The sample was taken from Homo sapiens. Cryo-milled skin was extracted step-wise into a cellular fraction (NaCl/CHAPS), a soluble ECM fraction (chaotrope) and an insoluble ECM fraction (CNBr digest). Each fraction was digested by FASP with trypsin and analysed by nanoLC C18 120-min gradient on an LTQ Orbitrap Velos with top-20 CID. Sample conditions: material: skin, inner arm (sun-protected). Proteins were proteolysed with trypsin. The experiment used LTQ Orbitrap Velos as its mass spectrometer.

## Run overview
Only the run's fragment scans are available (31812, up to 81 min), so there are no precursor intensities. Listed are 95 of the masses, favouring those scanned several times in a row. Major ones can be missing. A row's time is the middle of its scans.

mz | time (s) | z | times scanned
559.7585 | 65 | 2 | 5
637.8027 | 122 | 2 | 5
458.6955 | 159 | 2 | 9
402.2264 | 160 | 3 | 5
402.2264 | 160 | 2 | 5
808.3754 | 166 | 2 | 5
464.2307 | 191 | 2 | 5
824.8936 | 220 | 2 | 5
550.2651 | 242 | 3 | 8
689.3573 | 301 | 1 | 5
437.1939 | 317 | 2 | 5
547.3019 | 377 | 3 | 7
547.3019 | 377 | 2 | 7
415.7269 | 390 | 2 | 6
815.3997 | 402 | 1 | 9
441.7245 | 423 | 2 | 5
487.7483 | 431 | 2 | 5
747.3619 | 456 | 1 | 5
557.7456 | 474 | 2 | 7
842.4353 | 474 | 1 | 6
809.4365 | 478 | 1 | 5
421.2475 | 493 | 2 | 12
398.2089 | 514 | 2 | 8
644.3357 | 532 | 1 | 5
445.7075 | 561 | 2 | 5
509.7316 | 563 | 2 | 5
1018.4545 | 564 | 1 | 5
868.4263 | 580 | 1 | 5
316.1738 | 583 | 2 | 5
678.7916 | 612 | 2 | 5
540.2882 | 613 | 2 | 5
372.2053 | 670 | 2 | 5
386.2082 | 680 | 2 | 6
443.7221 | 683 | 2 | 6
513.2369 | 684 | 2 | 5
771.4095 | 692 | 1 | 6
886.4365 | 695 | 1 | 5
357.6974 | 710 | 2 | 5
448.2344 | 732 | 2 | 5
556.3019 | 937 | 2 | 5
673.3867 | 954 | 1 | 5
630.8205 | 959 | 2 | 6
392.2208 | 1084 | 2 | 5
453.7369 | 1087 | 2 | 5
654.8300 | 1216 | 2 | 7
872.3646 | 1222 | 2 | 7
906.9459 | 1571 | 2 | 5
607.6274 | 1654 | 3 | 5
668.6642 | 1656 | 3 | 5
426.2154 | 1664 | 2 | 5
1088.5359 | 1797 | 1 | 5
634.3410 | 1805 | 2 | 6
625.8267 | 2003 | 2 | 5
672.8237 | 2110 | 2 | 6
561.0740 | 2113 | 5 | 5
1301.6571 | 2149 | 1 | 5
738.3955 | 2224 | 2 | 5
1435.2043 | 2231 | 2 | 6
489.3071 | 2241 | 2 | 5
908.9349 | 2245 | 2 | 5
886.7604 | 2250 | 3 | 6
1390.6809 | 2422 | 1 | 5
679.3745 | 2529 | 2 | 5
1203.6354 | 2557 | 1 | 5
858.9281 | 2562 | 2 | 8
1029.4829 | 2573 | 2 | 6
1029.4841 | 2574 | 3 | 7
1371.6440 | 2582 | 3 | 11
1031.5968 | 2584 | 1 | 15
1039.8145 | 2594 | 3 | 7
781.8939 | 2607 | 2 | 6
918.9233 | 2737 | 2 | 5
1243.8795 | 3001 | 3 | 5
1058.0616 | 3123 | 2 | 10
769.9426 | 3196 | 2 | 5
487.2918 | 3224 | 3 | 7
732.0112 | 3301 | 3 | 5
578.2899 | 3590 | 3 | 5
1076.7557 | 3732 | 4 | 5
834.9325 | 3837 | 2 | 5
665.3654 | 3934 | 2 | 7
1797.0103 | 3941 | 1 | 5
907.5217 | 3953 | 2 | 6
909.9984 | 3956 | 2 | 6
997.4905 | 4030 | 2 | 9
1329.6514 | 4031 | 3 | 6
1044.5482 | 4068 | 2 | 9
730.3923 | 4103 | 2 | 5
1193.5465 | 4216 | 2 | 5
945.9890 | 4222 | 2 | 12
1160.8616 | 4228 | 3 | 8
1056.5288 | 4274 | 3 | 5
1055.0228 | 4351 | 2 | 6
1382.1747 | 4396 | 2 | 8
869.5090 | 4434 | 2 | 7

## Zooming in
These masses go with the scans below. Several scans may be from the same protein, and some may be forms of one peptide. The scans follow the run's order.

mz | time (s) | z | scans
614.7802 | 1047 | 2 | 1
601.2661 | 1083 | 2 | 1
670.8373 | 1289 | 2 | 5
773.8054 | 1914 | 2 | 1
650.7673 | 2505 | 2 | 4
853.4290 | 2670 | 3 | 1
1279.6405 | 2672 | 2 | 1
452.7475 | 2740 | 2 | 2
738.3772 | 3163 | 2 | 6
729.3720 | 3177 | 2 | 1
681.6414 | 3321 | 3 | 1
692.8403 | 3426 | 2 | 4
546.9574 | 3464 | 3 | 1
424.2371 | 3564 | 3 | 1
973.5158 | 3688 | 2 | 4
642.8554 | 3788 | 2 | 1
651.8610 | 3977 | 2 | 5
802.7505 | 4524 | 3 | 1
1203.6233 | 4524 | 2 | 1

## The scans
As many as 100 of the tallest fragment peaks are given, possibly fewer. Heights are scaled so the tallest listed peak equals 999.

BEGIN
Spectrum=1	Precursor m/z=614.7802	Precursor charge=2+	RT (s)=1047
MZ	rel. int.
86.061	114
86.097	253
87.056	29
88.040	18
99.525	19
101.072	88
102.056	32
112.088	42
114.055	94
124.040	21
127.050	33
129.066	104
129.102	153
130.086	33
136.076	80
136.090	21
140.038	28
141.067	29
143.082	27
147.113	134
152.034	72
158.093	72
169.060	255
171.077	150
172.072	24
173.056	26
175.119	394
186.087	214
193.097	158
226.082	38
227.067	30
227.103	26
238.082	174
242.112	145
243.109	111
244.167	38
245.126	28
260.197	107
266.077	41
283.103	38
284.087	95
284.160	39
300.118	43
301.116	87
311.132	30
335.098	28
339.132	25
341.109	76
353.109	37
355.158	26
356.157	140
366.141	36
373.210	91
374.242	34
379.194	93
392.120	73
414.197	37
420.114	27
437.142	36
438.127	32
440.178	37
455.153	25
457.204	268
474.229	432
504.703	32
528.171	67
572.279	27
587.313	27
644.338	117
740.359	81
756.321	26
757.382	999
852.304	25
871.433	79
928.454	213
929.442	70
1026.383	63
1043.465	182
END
Assignments: {"y7": 757.382, "y4": 474.229, "y1": 175.119, "y4-NH3": 457.204, "b2-NH3": 169.060, "immonium L/I": 86.097, "b2": 186.087, "y9": 928.454, "y10": 1043.465, "internal P(ox)G": 171.077, "y6": 644.338, "b3-NH3": 284.087, "y7++": 379.194, "immonium Q": 101.072, "b3": 301.116, "y7-NH3": 740.359, "y8": 871.433, "b4-NH3": 341.109, "a2": 158.093, "internal P(ox)GE": 300.118, "immonium R-NH3": 112.088, "internal P(ox)GL": 284.160, "b3-H2O": 283.103, "immonium E": 102.056, "immonium N": 87.056, "internal P(ox)G-CO": 143.082, "y5": 587.313, "internal DG": 173.056, "b5-NH3": 455.153, "internal GN": 172.072, "immonium D": 88.040}
Assignment: GQDGNP(ox)GLP(ox)GER (75%); alternatively another sequence or form (25%)
From: Collagen alpha-1(VII) chain (COL7A1, Q02388), if the peptide is right

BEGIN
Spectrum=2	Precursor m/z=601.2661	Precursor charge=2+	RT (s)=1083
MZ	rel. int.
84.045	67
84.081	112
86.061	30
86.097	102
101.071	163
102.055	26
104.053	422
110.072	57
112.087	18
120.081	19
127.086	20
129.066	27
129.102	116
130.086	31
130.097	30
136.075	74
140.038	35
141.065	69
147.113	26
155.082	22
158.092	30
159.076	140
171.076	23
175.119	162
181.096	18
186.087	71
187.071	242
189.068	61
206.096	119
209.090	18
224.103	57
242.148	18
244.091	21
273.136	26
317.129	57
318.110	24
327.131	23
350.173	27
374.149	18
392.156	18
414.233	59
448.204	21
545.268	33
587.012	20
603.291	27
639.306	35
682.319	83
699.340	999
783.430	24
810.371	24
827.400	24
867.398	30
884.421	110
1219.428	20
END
Assignments: {"y7": 699.340, "immonium M": 104.053, "b2": 187.071, "immonium Q": 101.071, "y1": 175.119, "a2": 159.076, "y9": 884.421, "y7-NH3": 682.319, "internal GQ": 186.087, "immonium E-H2O": 84.045, "internal MG": 189.068, "internal MGQ": 317.129, "y5": 545.268, "y9-NH3": 867.398, "y1-NH3": 158.092, "y7++": 350.173, "immonium E": 102.055, "y8-NH3": 810.371, "y8": 827.400, "b3": 318.110, "internal PG": 155.082, "internal PG-CO": 127.086, "immonium R-NH3": 112.087}
Assignment: GEMGQPGPSGER (99%)
From: Collagen alpha-1(VII) chain (COL7A1, Q02388)

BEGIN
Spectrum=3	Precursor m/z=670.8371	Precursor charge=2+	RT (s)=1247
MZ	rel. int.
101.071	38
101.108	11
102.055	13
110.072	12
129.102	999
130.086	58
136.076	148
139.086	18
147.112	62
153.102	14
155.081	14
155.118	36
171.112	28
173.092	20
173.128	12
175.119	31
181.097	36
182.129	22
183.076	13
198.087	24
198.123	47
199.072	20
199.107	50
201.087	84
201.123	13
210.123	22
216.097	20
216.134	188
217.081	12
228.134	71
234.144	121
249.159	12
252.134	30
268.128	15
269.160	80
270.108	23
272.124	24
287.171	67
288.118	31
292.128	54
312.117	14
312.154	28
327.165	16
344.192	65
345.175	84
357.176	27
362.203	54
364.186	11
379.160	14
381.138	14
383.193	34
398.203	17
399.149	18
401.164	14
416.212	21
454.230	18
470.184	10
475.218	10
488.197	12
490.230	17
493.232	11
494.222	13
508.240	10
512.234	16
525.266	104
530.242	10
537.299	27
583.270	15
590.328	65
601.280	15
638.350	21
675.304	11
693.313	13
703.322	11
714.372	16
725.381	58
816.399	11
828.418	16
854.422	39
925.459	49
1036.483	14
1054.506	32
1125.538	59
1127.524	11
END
Assignments: {"y1-H2O": 129.102, "b2": 216.134, "immonium Y": 136.076, "y2": 234.144, "y4": 525.266, "y3-NH3": 345.175, "b3-H2O": 269.160, "b3": 287.171, "y3-H2O": 344.192, "y1": 147.112, "y10": 1125.538, "y1-NH3": 130.086, "y6": 725.381, "y3": 362.203, "b2-NH3": 199.107, "y8": 925.459, "b2-H2O": 198.123, "y7": 854.422, "immonium Q": 101.071, "y9": 1054.506, "internal AES": 288.118, "internal AEA": 272.124, "internal AES-H2O": 270.108, "y5": 638.350, "b4": 416.212, "y8-H2O++": 454.230, "b4-H2O": 398.203, "internal YQS": 379.160, "internal AEAE": 401.164, "y9-H2O": 1036.483, "immonium E": 102.055, "internal SLY": 364.186, "internal ESLY": 493.232, "b7": 703.322, "immonium K": 101.108, "y4-NH3": 508.240}
Assignment: SKAEAESLYQSK (99%)
From: Keratin, type II cytoskeletal 1 (KRT1, P04264) (or a close relative)

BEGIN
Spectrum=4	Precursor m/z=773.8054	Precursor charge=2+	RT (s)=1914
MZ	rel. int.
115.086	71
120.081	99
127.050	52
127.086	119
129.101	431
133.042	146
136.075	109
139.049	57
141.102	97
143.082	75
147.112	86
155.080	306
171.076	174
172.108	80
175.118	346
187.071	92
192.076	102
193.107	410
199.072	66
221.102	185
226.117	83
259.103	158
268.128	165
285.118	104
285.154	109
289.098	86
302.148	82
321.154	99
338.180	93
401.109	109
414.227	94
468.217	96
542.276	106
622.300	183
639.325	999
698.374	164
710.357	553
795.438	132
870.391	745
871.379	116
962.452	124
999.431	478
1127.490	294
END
Assignments: {"y5": 639.325, "y7": 870.391, "y6": 710.357, "y8": 999.431, "y1": 175.118, "internal PG": 155.080, "y9": 1127.490, "y5-NH3": 622.300, "immonium C(cam)": 133.042, "internal PG-CO": 127.086, "immonium Y": 136.075, "y4": 542.276, "y2-NH3": 321.154, "immonium F": 120.081, "y3-NH3": 468.217, "y2": 338.180, "internal APG": 226.117, "internal PGF": 302.148}
Assignment: GDSC(cam)QEC(cam)APGFYR (99%)
From: Laminin subunit alpha-5 (LAMA5, O15230)

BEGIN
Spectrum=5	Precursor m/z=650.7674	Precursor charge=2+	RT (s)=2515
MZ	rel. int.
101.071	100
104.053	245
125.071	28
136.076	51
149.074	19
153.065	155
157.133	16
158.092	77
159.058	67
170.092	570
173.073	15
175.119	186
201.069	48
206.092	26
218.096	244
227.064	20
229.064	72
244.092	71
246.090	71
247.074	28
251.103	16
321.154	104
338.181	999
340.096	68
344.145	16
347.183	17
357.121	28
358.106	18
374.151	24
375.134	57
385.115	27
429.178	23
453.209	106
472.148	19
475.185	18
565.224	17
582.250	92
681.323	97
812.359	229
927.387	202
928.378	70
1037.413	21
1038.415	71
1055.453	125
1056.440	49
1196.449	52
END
Assignments: {"y2": 338.181, "immonium M": 104.053, "a2": 218.096, "y6": 812.359, "y7": 927.387, "y1": 175.119, "y8": 1055.453, "y3": 453.209, "y2-NH3": 321.154, "immonium Q": 101.071, "y5": 681.323, "y4": 582.250, "y1-NH3": 158.092, "b2-NH3": 229.064, "internal QD": 244.092, "y8-NH3": 1038.415, "b2": 246.090, "internal MQD": 375.134, "immonium Y": 136.076, "b3-NH3": 357.121, "internal DM": 247.074, "b3": 374.151, "b4-NH3": 472.148, "internal DMVE": 475.185, "y4-NH3": 565.224, "internal VED": 344.145}
Assignment: NMQDMVEDYR (99%)
From: Keratin, type II cytoskeletal 1 (KRT1, P04264) (or a close relative)

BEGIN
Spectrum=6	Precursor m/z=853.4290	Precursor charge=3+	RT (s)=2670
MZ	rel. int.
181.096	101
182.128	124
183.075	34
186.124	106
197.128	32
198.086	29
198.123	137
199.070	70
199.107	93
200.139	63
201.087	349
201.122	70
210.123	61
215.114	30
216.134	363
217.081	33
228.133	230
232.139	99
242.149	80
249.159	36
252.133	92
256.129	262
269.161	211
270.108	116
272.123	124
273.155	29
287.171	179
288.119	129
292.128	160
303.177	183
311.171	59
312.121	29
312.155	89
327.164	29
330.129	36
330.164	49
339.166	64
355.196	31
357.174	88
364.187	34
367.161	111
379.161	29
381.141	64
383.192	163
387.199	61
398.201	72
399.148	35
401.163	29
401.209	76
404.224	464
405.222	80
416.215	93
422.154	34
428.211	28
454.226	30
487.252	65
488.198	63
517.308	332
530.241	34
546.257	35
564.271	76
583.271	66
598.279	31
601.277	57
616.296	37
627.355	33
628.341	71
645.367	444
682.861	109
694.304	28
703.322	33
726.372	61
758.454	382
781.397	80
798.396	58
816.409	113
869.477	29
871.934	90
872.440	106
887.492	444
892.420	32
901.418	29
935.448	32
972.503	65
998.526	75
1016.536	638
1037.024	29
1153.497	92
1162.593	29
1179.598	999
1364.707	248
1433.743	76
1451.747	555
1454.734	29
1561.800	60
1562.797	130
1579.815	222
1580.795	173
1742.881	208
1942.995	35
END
Compared with scan 3, the neutral mass is about 1217.61 Da heavier. Recurring here: that scan's b2, b3, b4 and b7. Shifted by that mass: scan 3's y1 to 1364.707 (y11 here), y2 to 1451.747 (y12 here), y3 to 1579.815 (y13 here), y4 to 1742.881 (y14 here), y6 to 1942.995 (y16 here).
Assignments: {"y10": 1179.598, "y9": 1016.536, "y12": 1451.747, "y4": 404.224, "y8": 887.492, "y6": 645.367, "y7": 758.454, "b2": 216.134, "internal AE": 201.087, "y5": 517.308, "y11": 1364.707, "y13": 1579.815, "b3-H2O": 269.161, "y14": 1742.881, "y3": 303.177, "b3": 287.171, "internal YQ": 292.128, "b2-H2O": 198.123, "y13-NH3": 1562.797, "internal AES": 288.119, "internal AEA": 272.123, "internal AES-H2O": 270.108, "b8": 816.409, "y11++": 682.861, "y14++ isotope": 872.440, "y2": 232.139, "b4": 416.215, "b2-NH3": 199.107, "y14++": 871.934, "internal ESL-H2O": 312.155, "internal LQ": 242.149, "y13-H2O++": 781.397, "y12-H2O": 1433.743, "y9-H2O": 998.526, "b4-H2O": 398.201, "y6-NH3": 628.341, "internal ES-H2O": 199.070, "internal SL": 201.122, "b5": 487.252, "internal KA": 200.139, "y12++": 726.372, "y4-NH3": 387.199, "y13-H2O": 1561.800, "b8-H2O": 798.396, "internal ESL": 330.164, "b6": 616.296, "internal EAE": 330.129, "y16": 1942.995, "internal AE-H2O": 183.075, "internal SLY": 364.187, "internal YEE": 422.154, "b7": 703.322, "internal ES": 217.081, "y6-H2O": 627.355, "b6-H2O": 598.279, "y2-NH3": 215.114, "internal YQS": 379.161, "internal SK(cam)": 273.155, "internal EAE-H2O": 312.121, "y8-H2O": 869.477, "internal AEAE": 401.163}
Assignment: SKAEAESLYQSK(cam)YEELQITAGR (90%)
From: Keratin, type II cytoskeletal 1 (KRT1, P04264) (or a close relative)

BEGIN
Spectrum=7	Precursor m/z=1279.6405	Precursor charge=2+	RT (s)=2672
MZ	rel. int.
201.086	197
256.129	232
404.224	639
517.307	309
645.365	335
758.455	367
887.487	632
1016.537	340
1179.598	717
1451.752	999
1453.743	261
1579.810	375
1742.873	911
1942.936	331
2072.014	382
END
The same neutral mass as scan 6, in a different charge state and at about the same time. Shared peaks include scan 6's y6, y7, y8, y9, y10, y12, y13 and y14.
Assignments: {"y12": 1451.752, "y14": 1742.873, "y10": 1179.598, "y4": 404.224, "y8": 887.487, "y17": 2072.014, "y13": 1579.810, "y7": 758.455, "y9": 1016.537, "y6": 645.365, "y5": 517.307, "internal AE": 201.086}
Assignment: SKAEAESLYQSK(cam)YEELQITAGR (70%); alternatively another sequence or form (30%)
From: Keratin, type II cytoskeletal 1 (KRT1, P04264) (or a close relative), if the peptide is right

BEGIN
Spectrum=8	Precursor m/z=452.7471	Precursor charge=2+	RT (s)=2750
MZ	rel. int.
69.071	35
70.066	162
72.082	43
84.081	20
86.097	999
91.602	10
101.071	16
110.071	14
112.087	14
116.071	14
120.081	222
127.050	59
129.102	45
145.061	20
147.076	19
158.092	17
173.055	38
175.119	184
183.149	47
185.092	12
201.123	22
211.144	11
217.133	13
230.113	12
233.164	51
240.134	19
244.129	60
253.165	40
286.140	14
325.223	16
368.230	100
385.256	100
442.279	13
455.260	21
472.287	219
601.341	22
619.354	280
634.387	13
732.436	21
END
Assignments: {"immonium L/I": 86.097, "y5": 619.354, "immonium F": 120.081, "y4": 472.287, "y1": 175.119, "immonium P": 70.066, "y3-NH3": 368.230, "y3": 385.256, "internal PI-CO": 183.149, "b2": 173.055, "y5-H2O": 601.341, "y6": 732.436, "y4-NH3": 455.260, "a2": 145.061, "y1-NH3": 158.092, "b3": 286.140, "immonium R-NH3": 112.087, "internal SP": 185.092, "internal PI": 211.144}
Assignment: GDIFSPIR (99%)
From: Collagen alpha-1(VII) chain (COL7A1, Q02388)

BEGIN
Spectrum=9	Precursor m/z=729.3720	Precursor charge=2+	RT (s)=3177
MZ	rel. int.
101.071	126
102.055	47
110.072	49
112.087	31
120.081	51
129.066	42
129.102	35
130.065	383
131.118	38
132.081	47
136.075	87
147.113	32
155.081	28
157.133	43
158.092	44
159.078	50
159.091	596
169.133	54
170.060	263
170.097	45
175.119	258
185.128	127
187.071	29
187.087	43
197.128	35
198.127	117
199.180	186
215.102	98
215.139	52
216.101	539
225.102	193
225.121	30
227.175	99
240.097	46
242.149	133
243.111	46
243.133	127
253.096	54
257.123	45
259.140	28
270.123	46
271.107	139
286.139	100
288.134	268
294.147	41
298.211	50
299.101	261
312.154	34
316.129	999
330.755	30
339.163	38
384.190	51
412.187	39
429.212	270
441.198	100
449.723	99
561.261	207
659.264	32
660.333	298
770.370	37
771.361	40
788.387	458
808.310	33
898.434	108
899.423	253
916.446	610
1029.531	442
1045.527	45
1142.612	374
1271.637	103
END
Assignments: {"b2": 316.129, "y8": 916.446, "immonium W": 159.091, "y7": 788.387, "y9": 1029.531, "y10": 1142.612, "y6": 660.333, "b3": 429.212, "a2": 288.134, "y1": 175.119, "y8-NH3": 899.423, "y5": 561.261, "internal LL-CO": 199.180, "internal LQ": 242.149, "internal EL": 243.133, "immonium Q": 101.071, "y8-H2O": 898.434, "y8-H2O++": 449.723, "internal LL": 227.175, "internal EL-CO": 215.139, "immonium E": 102.055, "internal QQ": 257.123, "y1-NH3": 158.092, "y7-NH3": 771.361, "y7-H2O": 770.370, "immonium R-NH3": 112.087, "internal EL-H2O": 225.121, "y2-NH3": 259.140}
Assignment: WELLQQVD(-h2o)TSTR (45%); alternatively WELLQQVDTS(-h2o)TR (20%); alternatively WELLQQVDT(-h2o)STR (20%); alternatively another sequence or form (15%)
From: Keratin, type II cytoskeletal 1 (KRT1, P04264) (or a close relative)

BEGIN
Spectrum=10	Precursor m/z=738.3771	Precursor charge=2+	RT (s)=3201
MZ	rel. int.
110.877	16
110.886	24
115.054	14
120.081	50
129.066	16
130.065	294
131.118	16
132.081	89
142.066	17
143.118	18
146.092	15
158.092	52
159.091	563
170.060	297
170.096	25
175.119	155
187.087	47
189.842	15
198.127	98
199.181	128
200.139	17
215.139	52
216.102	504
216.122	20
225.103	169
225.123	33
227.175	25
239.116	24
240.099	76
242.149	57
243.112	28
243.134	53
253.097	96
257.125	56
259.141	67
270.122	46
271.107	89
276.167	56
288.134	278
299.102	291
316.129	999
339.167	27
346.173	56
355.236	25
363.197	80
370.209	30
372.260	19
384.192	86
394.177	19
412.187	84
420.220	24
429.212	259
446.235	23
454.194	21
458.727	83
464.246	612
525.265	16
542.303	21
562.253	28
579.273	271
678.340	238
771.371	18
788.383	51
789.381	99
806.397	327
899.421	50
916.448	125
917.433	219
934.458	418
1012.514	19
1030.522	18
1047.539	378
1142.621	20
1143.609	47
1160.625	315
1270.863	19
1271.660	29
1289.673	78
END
Assignments: {"b2": 316.129, "y4": 464.246, "immonium W": 159.091, "y8": 934.458, "y9": 1047.539, "y7": 806.397, "y10": 1160.625, "a2": 288.134, "y5": 579.273, "b3": 429.212, "y6": 678.340, "y8-NH3": 917.433, "y1": 175.119, "internal LL-CO": 199.181, "y8-H2O": 916.448, "y7-NH3": 789.381, "y8-H2O++": 458.727, "y3": 363.197, "y11": 1289.673, "y2-NH3": 259.141, "internal LQ": 242.149, "internal QQ": 257.125, "y2": 276.167, "y3-NH3": 346.173, "internal EL": 243.134, "y1-NH3": 158.092, "internal EL-CO": 215.139, "y7-H2O": 788.383, "y10-NH3": 1143.609, "internal EL-H2O": 225.123, "internal LQQ": 370.209, "y11-H2O": 1271.660, "y5-NH3": 562.253, "internal LLQ": 355.236, "internal LL": 227.175, "y4-H2O": 446.235, "b4": 542.303, "y10-H2O": 1142.621, "b8": 1012.514, "y9-NH3": 1030.522}
Assignment: WELLQQVDTSTR (99%)
From: Keratin, type II cytoskeletal 1 (KRT1, P04264) (or a close relative)

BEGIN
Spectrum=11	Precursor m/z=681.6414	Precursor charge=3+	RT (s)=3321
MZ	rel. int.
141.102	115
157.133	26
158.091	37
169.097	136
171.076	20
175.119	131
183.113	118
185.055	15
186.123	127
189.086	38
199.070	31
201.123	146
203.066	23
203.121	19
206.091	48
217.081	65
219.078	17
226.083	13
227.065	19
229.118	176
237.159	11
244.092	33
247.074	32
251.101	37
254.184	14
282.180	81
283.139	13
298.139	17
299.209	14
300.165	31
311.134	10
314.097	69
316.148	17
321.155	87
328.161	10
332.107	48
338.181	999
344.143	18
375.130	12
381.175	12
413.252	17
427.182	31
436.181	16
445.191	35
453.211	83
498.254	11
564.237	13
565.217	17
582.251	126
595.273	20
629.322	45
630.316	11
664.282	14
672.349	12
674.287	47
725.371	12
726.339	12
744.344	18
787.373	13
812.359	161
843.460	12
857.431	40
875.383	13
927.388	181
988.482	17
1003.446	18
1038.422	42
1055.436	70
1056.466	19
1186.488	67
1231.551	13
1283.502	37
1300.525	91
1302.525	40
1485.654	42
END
Against scan 5, the neutral mass is about 742.38 Da heavier. Recurring here: that scan's y1, y2, y3, y4, y6, y7 and y8. Shifted by that mass: scan 5's b2 to 988.482 (b8 here).
Assignments: {"y2": 338.181, "y7": 927.388, "b2": 229.118, "y6": 812.359, "a2": 201.123, "y1": 175.119, "y4": 582.251, "y10": 1300.525, "y2-NH3": 321.155, "y3": 453.211, "y8": 1055.436, "internal DSE-H2O": 314.097, "y9": 1186.488, "internal SE": 217.081, "internal DSE": 332.107, "y8-NH3": 1038.422, "y11": 1485.654, "b7": 857.431, "internal SE-CO": 189.086, "y10-NH3": 1283.502, "y1-NH3": 158.091, "b4": 445.191, "internal QD": 244.092, "internal DM": 247.074, "b4-H2O": 427.182, "internal K(cam)N": 300.165, "internal SE-H2O": 199.070, "internal DS": 203.066, "internal VED": 344.143, "b3": 316.148, "b3-H2O": 298.139, "internal DM-CO": 219.078, "internal LK(cam)N": 413.252, "b8": 988.482, "y4-NH3": 565.217, "y3-NH3": 436.181, "internal DS-H2O": 185.055, "internal LK(cam)": 299.209, "y5-NH3": 664.282, "b10": 1231.551, "y4-H2O": 564.237, "internal MQD": 375.130, "b6-H2O": 725.371}
Assignment: LDSELK(cam)NMQDMVEDYR (90%)
From: Keratin, type II cytoskeletal 1 (KRT1, P04264) (or a close relative)

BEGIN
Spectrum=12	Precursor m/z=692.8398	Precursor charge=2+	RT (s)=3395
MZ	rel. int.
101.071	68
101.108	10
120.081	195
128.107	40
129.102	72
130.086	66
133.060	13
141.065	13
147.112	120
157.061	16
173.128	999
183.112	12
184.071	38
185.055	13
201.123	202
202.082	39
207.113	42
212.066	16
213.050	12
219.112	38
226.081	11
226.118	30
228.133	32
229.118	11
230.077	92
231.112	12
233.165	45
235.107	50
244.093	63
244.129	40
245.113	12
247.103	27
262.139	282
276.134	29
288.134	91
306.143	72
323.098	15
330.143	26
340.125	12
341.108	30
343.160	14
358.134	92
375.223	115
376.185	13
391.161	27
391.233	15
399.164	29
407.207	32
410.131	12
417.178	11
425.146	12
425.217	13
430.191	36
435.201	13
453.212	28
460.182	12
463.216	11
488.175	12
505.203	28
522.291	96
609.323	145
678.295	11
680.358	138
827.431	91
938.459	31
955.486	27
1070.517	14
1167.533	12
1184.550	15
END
Assignments: {"a2": 173.128, "y2": 262.139, "b2": 201.123, "immonium F": 120.081, "y5": 609.323, "y6": 680.358, "y1": 147.112, "y3": 375.223, "y4": 522.291, "internal NN(deam)Q": 358.134, "internal NN(deam)": 230.077, "internal FAS-H2O": 288.134, "y7": 827.431, "internal FAS": 306.143, "y1-H2O": 129.102, "immonium Q": 101.071, "y1-NH3": 130.086, "internal N(deam)Q": 244.093, "internal SF": 235.107, "internal SF-CO": 207.113, "y2-H2O": 244.129, "internal NN(deam)-CO": 202.082, "internal FA": 219.112, "b4": 430.191, "internal LN": 228.133, "y8-NH3": 938.459, "internal QF": 276.134, "internal FASF": 453.212, "internal NN(deam)QF": 505.203, "y8": 955.486, "internal N(deam)QF": 391.161, "y10": 1184.550, "y9": 1070.517, "internal LNN(deam)": 343.160, "internal FID": 376.185, "y10-NH3": 1167.533, "b2-H2O": 183.112, "y2-NH3": 245.113, "internal SFID": 463.216, "internal ID": 229.118, "immonium K": 101.108}
Assignment: SLNN(deam)QFASFIDK (95%)
From: Keratin, type II cytoskeletal 1 (KRT1, P04264) (or a close relative)

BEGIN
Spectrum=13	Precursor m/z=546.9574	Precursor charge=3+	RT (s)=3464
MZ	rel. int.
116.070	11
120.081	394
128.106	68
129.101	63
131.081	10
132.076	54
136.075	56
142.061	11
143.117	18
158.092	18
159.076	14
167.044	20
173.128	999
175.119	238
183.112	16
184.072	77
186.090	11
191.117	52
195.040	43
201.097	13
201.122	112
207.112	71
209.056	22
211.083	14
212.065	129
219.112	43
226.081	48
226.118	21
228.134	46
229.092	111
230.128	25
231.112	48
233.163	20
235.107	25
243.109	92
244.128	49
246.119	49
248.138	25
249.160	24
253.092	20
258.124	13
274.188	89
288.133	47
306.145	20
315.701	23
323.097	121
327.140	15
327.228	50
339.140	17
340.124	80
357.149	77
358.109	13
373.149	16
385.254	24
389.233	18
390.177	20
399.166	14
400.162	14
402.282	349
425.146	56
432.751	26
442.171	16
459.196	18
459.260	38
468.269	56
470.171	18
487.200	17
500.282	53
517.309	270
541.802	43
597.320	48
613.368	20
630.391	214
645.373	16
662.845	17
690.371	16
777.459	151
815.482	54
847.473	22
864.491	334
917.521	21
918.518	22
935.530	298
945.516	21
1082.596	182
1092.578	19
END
Assignments: {"a2": 173.128, "immonium F": 120.081, "y3": 402.282, "y7": 864.491, "y8": 935.530, "y4": 517.309, "y1": 175.119, "y5": 630.391, "y9": 1082.596, "y6": 777.459, "b2": 201.122, "internal NN": 229.092, "internal NQ": 243.109, "y2": 274.188, "internal NNQ": 357.149, "internal SF-CO": 207.112, "y8++": 468.269, "y4-NH3": 500.282, "internal FA-CO": 191.117, "internal DK": 244.128, "y10-NH3++": 597.320, "internal FAS-H2O": 288.133, "internal LN": 228.134, "internal FA": 219.112, "y9++": 541.802, "y8-H2O++": 459.260, "y7++": 432.751, "internal SF": 235.107, "y3-NH3": 385.254, "y5++": 315.701, "y8-H2O isotope": 918.518, "y7-NH3": 847.473, "y8-H2O": 917.521, "internal FAS": 306.145, "y5-NH3": 613.368, "internal NQF": 390.177, "y1-NH3": 158.092, "y6++": 389.233, "b2-H2O": 183.112, "internal AS": 159.076, "internal NN-CO": 201.097, "internal AS-CO": 131.081}
Assignment: SLNNQFASFIDKVR (99%)
From: Keratin, type II cytoskeletal 1 (KRT1, P04264) (or a close relative)

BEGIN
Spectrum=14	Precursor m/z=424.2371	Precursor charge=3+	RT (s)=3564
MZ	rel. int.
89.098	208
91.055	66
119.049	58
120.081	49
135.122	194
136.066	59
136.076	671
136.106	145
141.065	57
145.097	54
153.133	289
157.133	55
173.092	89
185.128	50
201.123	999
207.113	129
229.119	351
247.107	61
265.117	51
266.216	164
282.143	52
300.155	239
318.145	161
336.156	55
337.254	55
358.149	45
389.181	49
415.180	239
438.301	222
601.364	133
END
Assignments: {"a2": 201.123, "immonium Y": 136.076, "b2": 229.119, "y1": 153.133, "b3": 300.155, "b4": 415.180, "y4": 438.301, "y1-H2O": 135.122, "y2": 266.216, "internal AYT-H2O": 318.145, "y1-NH3": 136.106, "y5": 601.364, "internal TA": 173.092, "internal YT-H2O": 247.107, "y3": 337.254, "internal AYT": 336.156, "internal LA-CO": 157.133, "internal TA-CO": 145.097, "b3-H2O": 282.143, "internal YT": 265.117, "internal LA": 185.128}
Assignment: DLADLAAYTALK(+6) (99%)
From: Laminin subunit alpha-5 (LAMA5, O15230)

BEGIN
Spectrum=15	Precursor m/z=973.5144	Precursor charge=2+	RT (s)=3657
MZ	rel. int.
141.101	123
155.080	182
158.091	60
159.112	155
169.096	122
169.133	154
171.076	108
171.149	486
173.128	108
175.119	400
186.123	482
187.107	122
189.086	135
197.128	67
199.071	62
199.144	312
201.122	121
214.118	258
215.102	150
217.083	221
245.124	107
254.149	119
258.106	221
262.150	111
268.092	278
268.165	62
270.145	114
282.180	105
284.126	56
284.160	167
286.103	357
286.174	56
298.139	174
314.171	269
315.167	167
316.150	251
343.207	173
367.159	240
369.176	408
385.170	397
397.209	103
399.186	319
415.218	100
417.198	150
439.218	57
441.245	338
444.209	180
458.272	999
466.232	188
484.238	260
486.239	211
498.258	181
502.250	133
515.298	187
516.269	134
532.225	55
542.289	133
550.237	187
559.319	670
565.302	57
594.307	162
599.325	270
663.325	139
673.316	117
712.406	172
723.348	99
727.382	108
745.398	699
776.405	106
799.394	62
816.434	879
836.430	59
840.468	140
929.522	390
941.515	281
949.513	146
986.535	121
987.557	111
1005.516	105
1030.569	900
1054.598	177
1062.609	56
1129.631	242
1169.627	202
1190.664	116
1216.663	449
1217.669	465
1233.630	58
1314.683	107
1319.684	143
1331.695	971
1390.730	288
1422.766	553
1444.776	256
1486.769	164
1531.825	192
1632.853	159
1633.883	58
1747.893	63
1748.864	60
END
Assignments: {"y4": 458.272, "y12": 1331.695, "y9": 1030.569, "y7": 816.434, "y6": 745.398, "y5": 559.319, "a2": 171.149, "y11 isotope": 1217.669, "y11": 1216.663, "y1": 175.119, "y8": 929.522, "y4-NH3": 441.245, "b2": 199.144, "b3": 314.171, "b5-H2O": 484.238, "y13": 1444.776, "internal VDT": 316.150, "y10": 1129.631, "internal DT": 217.083, "internal VDT-H2O": 298.139, "y3-H2O": 343.207, "internal PVS": 284.160, "y15": 1632.853, "internal SV-CO": 159.112, "internal PV-CO": 169.133, "internal VD": 215.102, "internal DTSI": 417.198, "internal TS": 189.086, "y5-NH3": 542.289, "b5": 502.250, "internal SV-H2O": 169.096, "internal SV": 187.107, "internal SI": 201.122, "y2": 262.150, "y6-H2O": 727.382, "internal SI-CO": 173.128, "internal TS-H2O": 171.076, "y2-NH3": 245.124, "b4-H2O": 397.209, "b4": 415.218, "internal PV": 197.128, "y16": 1747.893, "internal DT-H2O": 199.071, "y1-NH3": 158.091, "a3": 286.174}
Assignment: VVDTSIDSVTLAWTPVSR (99%)
From: Collagen alpha-1(VII) chain (COL7A1, Q02388)

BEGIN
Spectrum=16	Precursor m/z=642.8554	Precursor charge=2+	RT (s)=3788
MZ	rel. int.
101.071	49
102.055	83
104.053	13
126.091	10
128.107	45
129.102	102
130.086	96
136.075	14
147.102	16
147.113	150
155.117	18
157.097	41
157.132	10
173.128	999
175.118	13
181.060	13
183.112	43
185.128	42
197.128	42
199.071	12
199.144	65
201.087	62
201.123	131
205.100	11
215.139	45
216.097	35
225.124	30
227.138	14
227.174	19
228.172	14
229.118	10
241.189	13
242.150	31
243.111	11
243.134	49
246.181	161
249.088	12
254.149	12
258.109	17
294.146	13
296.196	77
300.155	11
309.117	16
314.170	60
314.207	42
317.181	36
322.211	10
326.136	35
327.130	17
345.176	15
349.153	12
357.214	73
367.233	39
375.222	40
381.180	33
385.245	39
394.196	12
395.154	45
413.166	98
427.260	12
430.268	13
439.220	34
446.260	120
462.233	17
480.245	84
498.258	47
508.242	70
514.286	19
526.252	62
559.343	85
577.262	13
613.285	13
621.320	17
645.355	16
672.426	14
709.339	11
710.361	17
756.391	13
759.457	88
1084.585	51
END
Assignments: {"a2": 173.128, "y2": 246.181, "y1": 147.113, "b2": 201.123, "y4": 446.260, "y1-H2O": 129.102, "internal D(-h2o)LDS": 413.166, "y1-NH3": 130.086, "y7": 759.457, "y5": 559.343, "immonium E": 102.055, "internal SII-H2O": 296.196, "y3-H2O": 357.214, "b5-H2O": 508.242, "b5": 526.252, "internal AE": 201.087, "internal IAE": 314.170, "y10": 1084.585, "a5": 498.258, "b2-H2O": 183.112, "internal SII": 314.207, "internal IA": 185.128, "y3": 375.222, "internal SIIA": 385.245, "internal D(-h2o)LD": 326.136, "internal LD(-h2o)LD": 439.220, "internal II": 227.174, "y2-H2O": 228.172, "y6": 672.426, "b6": 613.285, "internal AEV": 300.155, "internal IA-CO": 157.132, "internal LD": 229.118}
Assignment: SLD(-h2o)LDSIIAEVK (55%); alternatively SLDLD(-h2o)SIIAEVK (20%); alternatively SLD(-h2o)DLSIIAEVK (5%); alternatively another sequence or form (20%)
From: Keratin, type II cytoskeletal 1 (KRT1, P04264) (or a close relative), if the peptide is right

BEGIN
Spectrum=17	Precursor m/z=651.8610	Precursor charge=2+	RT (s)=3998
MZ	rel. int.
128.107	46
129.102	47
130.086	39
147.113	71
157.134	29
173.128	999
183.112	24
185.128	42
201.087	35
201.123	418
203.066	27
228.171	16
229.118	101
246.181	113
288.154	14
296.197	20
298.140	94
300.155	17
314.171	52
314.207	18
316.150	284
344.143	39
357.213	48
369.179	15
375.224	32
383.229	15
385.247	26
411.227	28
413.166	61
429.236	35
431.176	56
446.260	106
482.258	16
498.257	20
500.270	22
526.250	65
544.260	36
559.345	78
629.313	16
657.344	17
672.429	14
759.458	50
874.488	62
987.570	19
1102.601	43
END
Assignments: {"a2": 173.128, "b2": 201.123, "b3": 316.150, "y2": 246.181, "y4": 446.260, "internal LD": 229.118, "b3-H2O": 298.140, "y5": 559.345, "y1": 147.113, "b5-H2O": 526.250, "y8": 874.488, "internal DLDS": 431.176, "internal IAE": 314.171, "y7": 759.458, "y3-H2O": 357.213, "y1-H2O": 129.102, "y10": 1102.601, "internal IA": 185.128, "y1-NH3": 130.086, "internal DLD": 344.143, "b5": 544.260, "b4": 429.236, "internal AE": 201.087, "y3": 375.224, "internal IA-CO": 157.134, "b4-H2O": 411.227, "internal DS": 203.066, "internal SIIA": 385.247, "b2-H2O": 183.112, "internal SII-H2O": 296.197, "y9": 987.570, "internal SII": 314.207, "internal AEV": 300.155, "y2-H2O": 228.171, "a3": 288.154, "y6": 672.429}
Assignment: SLDLDSIIAEVK (99%)
From: Keratin, type II cytoskeletal 1 (KRT1, P04264) (or a close relative)

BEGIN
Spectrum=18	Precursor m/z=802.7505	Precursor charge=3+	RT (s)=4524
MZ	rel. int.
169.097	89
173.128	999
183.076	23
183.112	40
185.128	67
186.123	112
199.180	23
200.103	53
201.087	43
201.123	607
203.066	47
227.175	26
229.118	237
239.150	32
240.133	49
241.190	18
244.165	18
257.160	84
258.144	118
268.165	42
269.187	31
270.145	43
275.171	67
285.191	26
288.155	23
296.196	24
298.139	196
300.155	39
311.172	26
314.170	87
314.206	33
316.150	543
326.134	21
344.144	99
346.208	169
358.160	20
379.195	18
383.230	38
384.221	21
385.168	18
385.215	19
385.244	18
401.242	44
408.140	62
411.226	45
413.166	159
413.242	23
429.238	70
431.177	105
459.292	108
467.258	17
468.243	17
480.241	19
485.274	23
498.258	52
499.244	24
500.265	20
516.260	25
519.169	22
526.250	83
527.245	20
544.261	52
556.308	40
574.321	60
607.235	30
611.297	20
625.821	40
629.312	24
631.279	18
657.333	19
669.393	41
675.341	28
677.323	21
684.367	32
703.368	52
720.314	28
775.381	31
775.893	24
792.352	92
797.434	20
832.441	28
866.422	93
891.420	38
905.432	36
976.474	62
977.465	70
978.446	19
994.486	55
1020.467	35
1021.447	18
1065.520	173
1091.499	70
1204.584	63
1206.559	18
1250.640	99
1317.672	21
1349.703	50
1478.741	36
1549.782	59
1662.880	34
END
Relative to scan 17, this peptide measures about 1103.52 Da heavier. Shared peaks include that scan's b2, b3, b4 and b5. Moved by the same mass: that scan's y1 to 1250.640 (y10 here), y2 to 1349.703 (y11 here), y3 to 1478.741 (y12 here), y4 to 1549.782 (y13 here), y5 to 1662.880 (y14 here).
Assignments: {"a2": 173.128, "b2": 201.123, "b3": 316.150, "internal LD": 229.118, "b3-H2O": 298.139, "y9": 1065.520, "y3": 346.208, "y2-NH3": 258.144, "y4": 459.292, "internal DLDS": 431.177, "internal DLD": 344.144, "y10": 1250.640, "y7": 866.422, "internal IAE": 314.170, "y2-H2O": 257.160, "b5-H2O": 526.250, "y8-NH3": 977.465, "b4": 429.238, "internal IA": 185.128, "y2": 275.171, "y8-H2O": 976.474, "internal YED": 408.140, "y5": 574.321, "y13": 1549.782, "y8": 994.486, "internal AQ": 200.103, "b5": 544.261, "y6": 703.368, "y11": 1349.703, "internal DS": 203.066, "b4-H2O": 411.226, "a4": 401.242, "internal AE": 201.087, "y5-H2O": 556.308, "b2-H2O": 183.112, "y10++": 625.821, "internal AEV": 300.155, "y12": 1478.741, "y14": 1662.880, "internal SII": 314.206, "internal II": 227.175, "internal VK(cam)": 285.191, "internal SII-H2O": 296.196, "internal AE-H2O": 183.076, "a3": 288.155, "internal IAEV": 413.242, "internal AEVK(cam)": 485.274, "internal II-CO": 199.180, "internal EDI": 358.160, "internal SIIA": 385.244}
Assignment: SLDLDSIIAEVK(cam)AQYEDIAQK (90%)
From: Keratin, type II cytoskeletal 1 (KRT1, P04264) (or a close relative)

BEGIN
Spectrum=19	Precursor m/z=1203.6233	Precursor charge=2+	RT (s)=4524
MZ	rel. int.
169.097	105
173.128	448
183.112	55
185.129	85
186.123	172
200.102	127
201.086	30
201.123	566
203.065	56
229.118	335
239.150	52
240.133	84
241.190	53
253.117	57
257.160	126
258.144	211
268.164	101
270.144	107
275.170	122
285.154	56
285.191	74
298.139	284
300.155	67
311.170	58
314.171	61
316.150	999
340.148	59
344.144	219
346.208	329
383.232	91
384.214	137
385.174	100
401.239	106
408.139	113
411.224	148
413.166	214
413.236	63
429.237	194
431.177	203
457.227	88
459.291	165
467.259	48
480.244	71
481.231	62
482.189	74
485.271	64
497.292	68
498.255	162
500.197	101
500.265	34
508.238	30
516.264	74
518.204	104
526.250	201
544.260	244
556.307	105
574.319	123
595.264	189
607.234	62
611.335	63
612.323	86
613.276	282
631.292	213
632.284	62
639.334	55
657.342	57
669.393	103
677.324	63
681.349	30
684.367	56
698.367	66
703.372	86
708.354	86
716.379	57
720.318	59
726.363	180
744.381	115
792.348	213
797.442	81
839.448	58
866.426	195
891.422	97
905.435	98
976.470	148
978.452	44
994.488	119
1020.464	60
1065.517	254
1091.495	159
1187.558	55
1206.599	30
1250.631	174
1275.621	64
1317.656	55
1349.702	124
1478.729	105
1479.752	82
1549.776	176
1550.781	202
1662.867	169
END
Same neutral mass as scan 18, in a different charge state and at about the same time. Shared peaks include that scan's y7, y8, y9, y10, y11, y12, y13 and y14.
Assignments: {"b3": 316.150, "b2": 201.123, "a2": 173.128, "internal LD": 229.118, "y3": 346.208, "b3-H2O": 298.139, "b6-H2O": 613.276, "y9": 1065.517, "b5": 544.260, "internal DLD": 344.144, "b6": 631.292, "y2-NH3": 258.144, "internal DLDS": 431.177, "y13 isotope": 1550.781, "b5-H2O": 526.250, "y7": 866.426, "b4": 429.237, "b7-H2O": 726.363, "y13": 1549.776, "y10": 1250.631, "y14": 1662.867, "y4": 459.291, "b4-H2O": 411.224, "y8-H2O": 976.470, "internal AQ": 200.102, "y2-H2O": 257.160, "y11": 1349.702, "y5": 574.319, "y2": 275.170, "y8": 994.488, "b7": 744.381, "internal YED": 408.139, "a4": 401.239, "y12": 1478.729, "y5-H2O": 556.307, "internal LDLD": 457.227, "internal IA": 185.129, "a5": 516.264, "internal VK(cam)": 285.191, "internal AEV": 300.155, "b13-NH3++": 698.367, "internal AEVK(cam)": 485.271, "internal IAEV": 413.236, "internal IAE": 314.171, "b8-H2O": 839.448, "a7": 716.379, "internal DS": 203.065, "b2-H2O": 183.112, "internal AE": 201.086}
Assignment: SLDLDSIIAEVK(cam)AQYEDIAQK (90%)
From: Keratin, type II cytoskeletal 1 (KRT1, P04264) (or a close relative)

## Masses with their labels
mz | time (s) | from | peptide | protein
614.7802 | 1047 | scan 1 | GQDGNP(ox)GLP(ox)GER (uncertain) | COL7A1, if the peptide is right
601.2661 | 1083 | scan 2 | GEMGQPGPSGER | COL7A1
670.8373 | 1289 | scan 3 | SKAEAESLYQSK | KRT1 (or a close relative)
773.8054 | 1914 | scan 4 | GDSC(cam)QEC(cam)APGFYR | LAMA5
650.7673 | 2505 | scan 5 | NMQDMVEDYR | KRT1 (or a close relative)
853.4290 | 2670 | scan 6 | SKAEAESLYQSK(cam)YEELQITAGR | KRT1 (or a close relative)
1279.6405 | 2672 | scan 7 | SKAEAESLYQSK(cam)YEELQITAGR (uncertain) | KRT1 (or a close relative), if the peptide is right
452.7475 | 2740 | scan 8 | GDIFSPIR | COL7A1
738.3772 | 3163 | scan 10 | WELLQQVDTSTR | KRT1 (or a close relative)
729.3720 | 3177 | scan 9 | WELLQQVD(-h2o)TSTR (site uncertain) | KRT1 (or a close relative)
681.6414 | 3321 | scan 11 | LDSELK(cam)NMQDMVEDYR | KRT1 (or a close relative)
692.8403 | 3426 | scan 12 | SLNN(deam)QFASFIDK | KRT1 (or a close relative)
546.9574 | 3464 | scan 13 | SLNNQFASFIDKVR | KRT1 (or a close relative)
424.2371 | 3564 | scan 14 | DLADLAAYTALK(+6) | LAMA5
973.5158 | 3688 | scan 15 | VVDTSIDSVTLAWTPVSR | COL7A1
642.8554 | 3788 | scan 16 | SLD(-h2o)LDSIIAEVK (uncertain) | KRT1 (or a close relative), if the peptide is right
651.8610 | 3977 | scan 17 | SLDLDSIIAEVK | KRT1 (or a close relative)
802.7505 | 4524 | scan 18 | SLDLDSIIAEVK(cam)AQYEDIAQK | KRT1 (or a close relative)
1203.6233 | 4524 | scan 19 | SLDLDSIIAEVK(cam)AQYEDIAQK | KRT1 (or a close relative)

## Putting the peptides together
- Scans 2, 8 and 15: 3 peptides of Collagen alpha-1(VII) chain (COL7A1, Q02388). These scans cover residues 964-981, 1171-1178 and 2413-2424 of its 2944 residues. Scan 1 may belong here too.
- Scans 3, 5, 6, 9, 10, 11, 12, 13, 17, 18 and 19: 9 peptides of Keratin, type II cytoskeletal 1 (KRT1, P04264). These scans cover residues 186-199, 212-223, 252-267 and 344-386 of its 644 residues. Scans 7 and 16 may belong here too.
- Scans 4 and 14: 2 peptides of Laminin subunit alpha-5 (LAMA5, O15230). These scans cover residues 1839-1851 and 2752-2763 of its 3695 residues.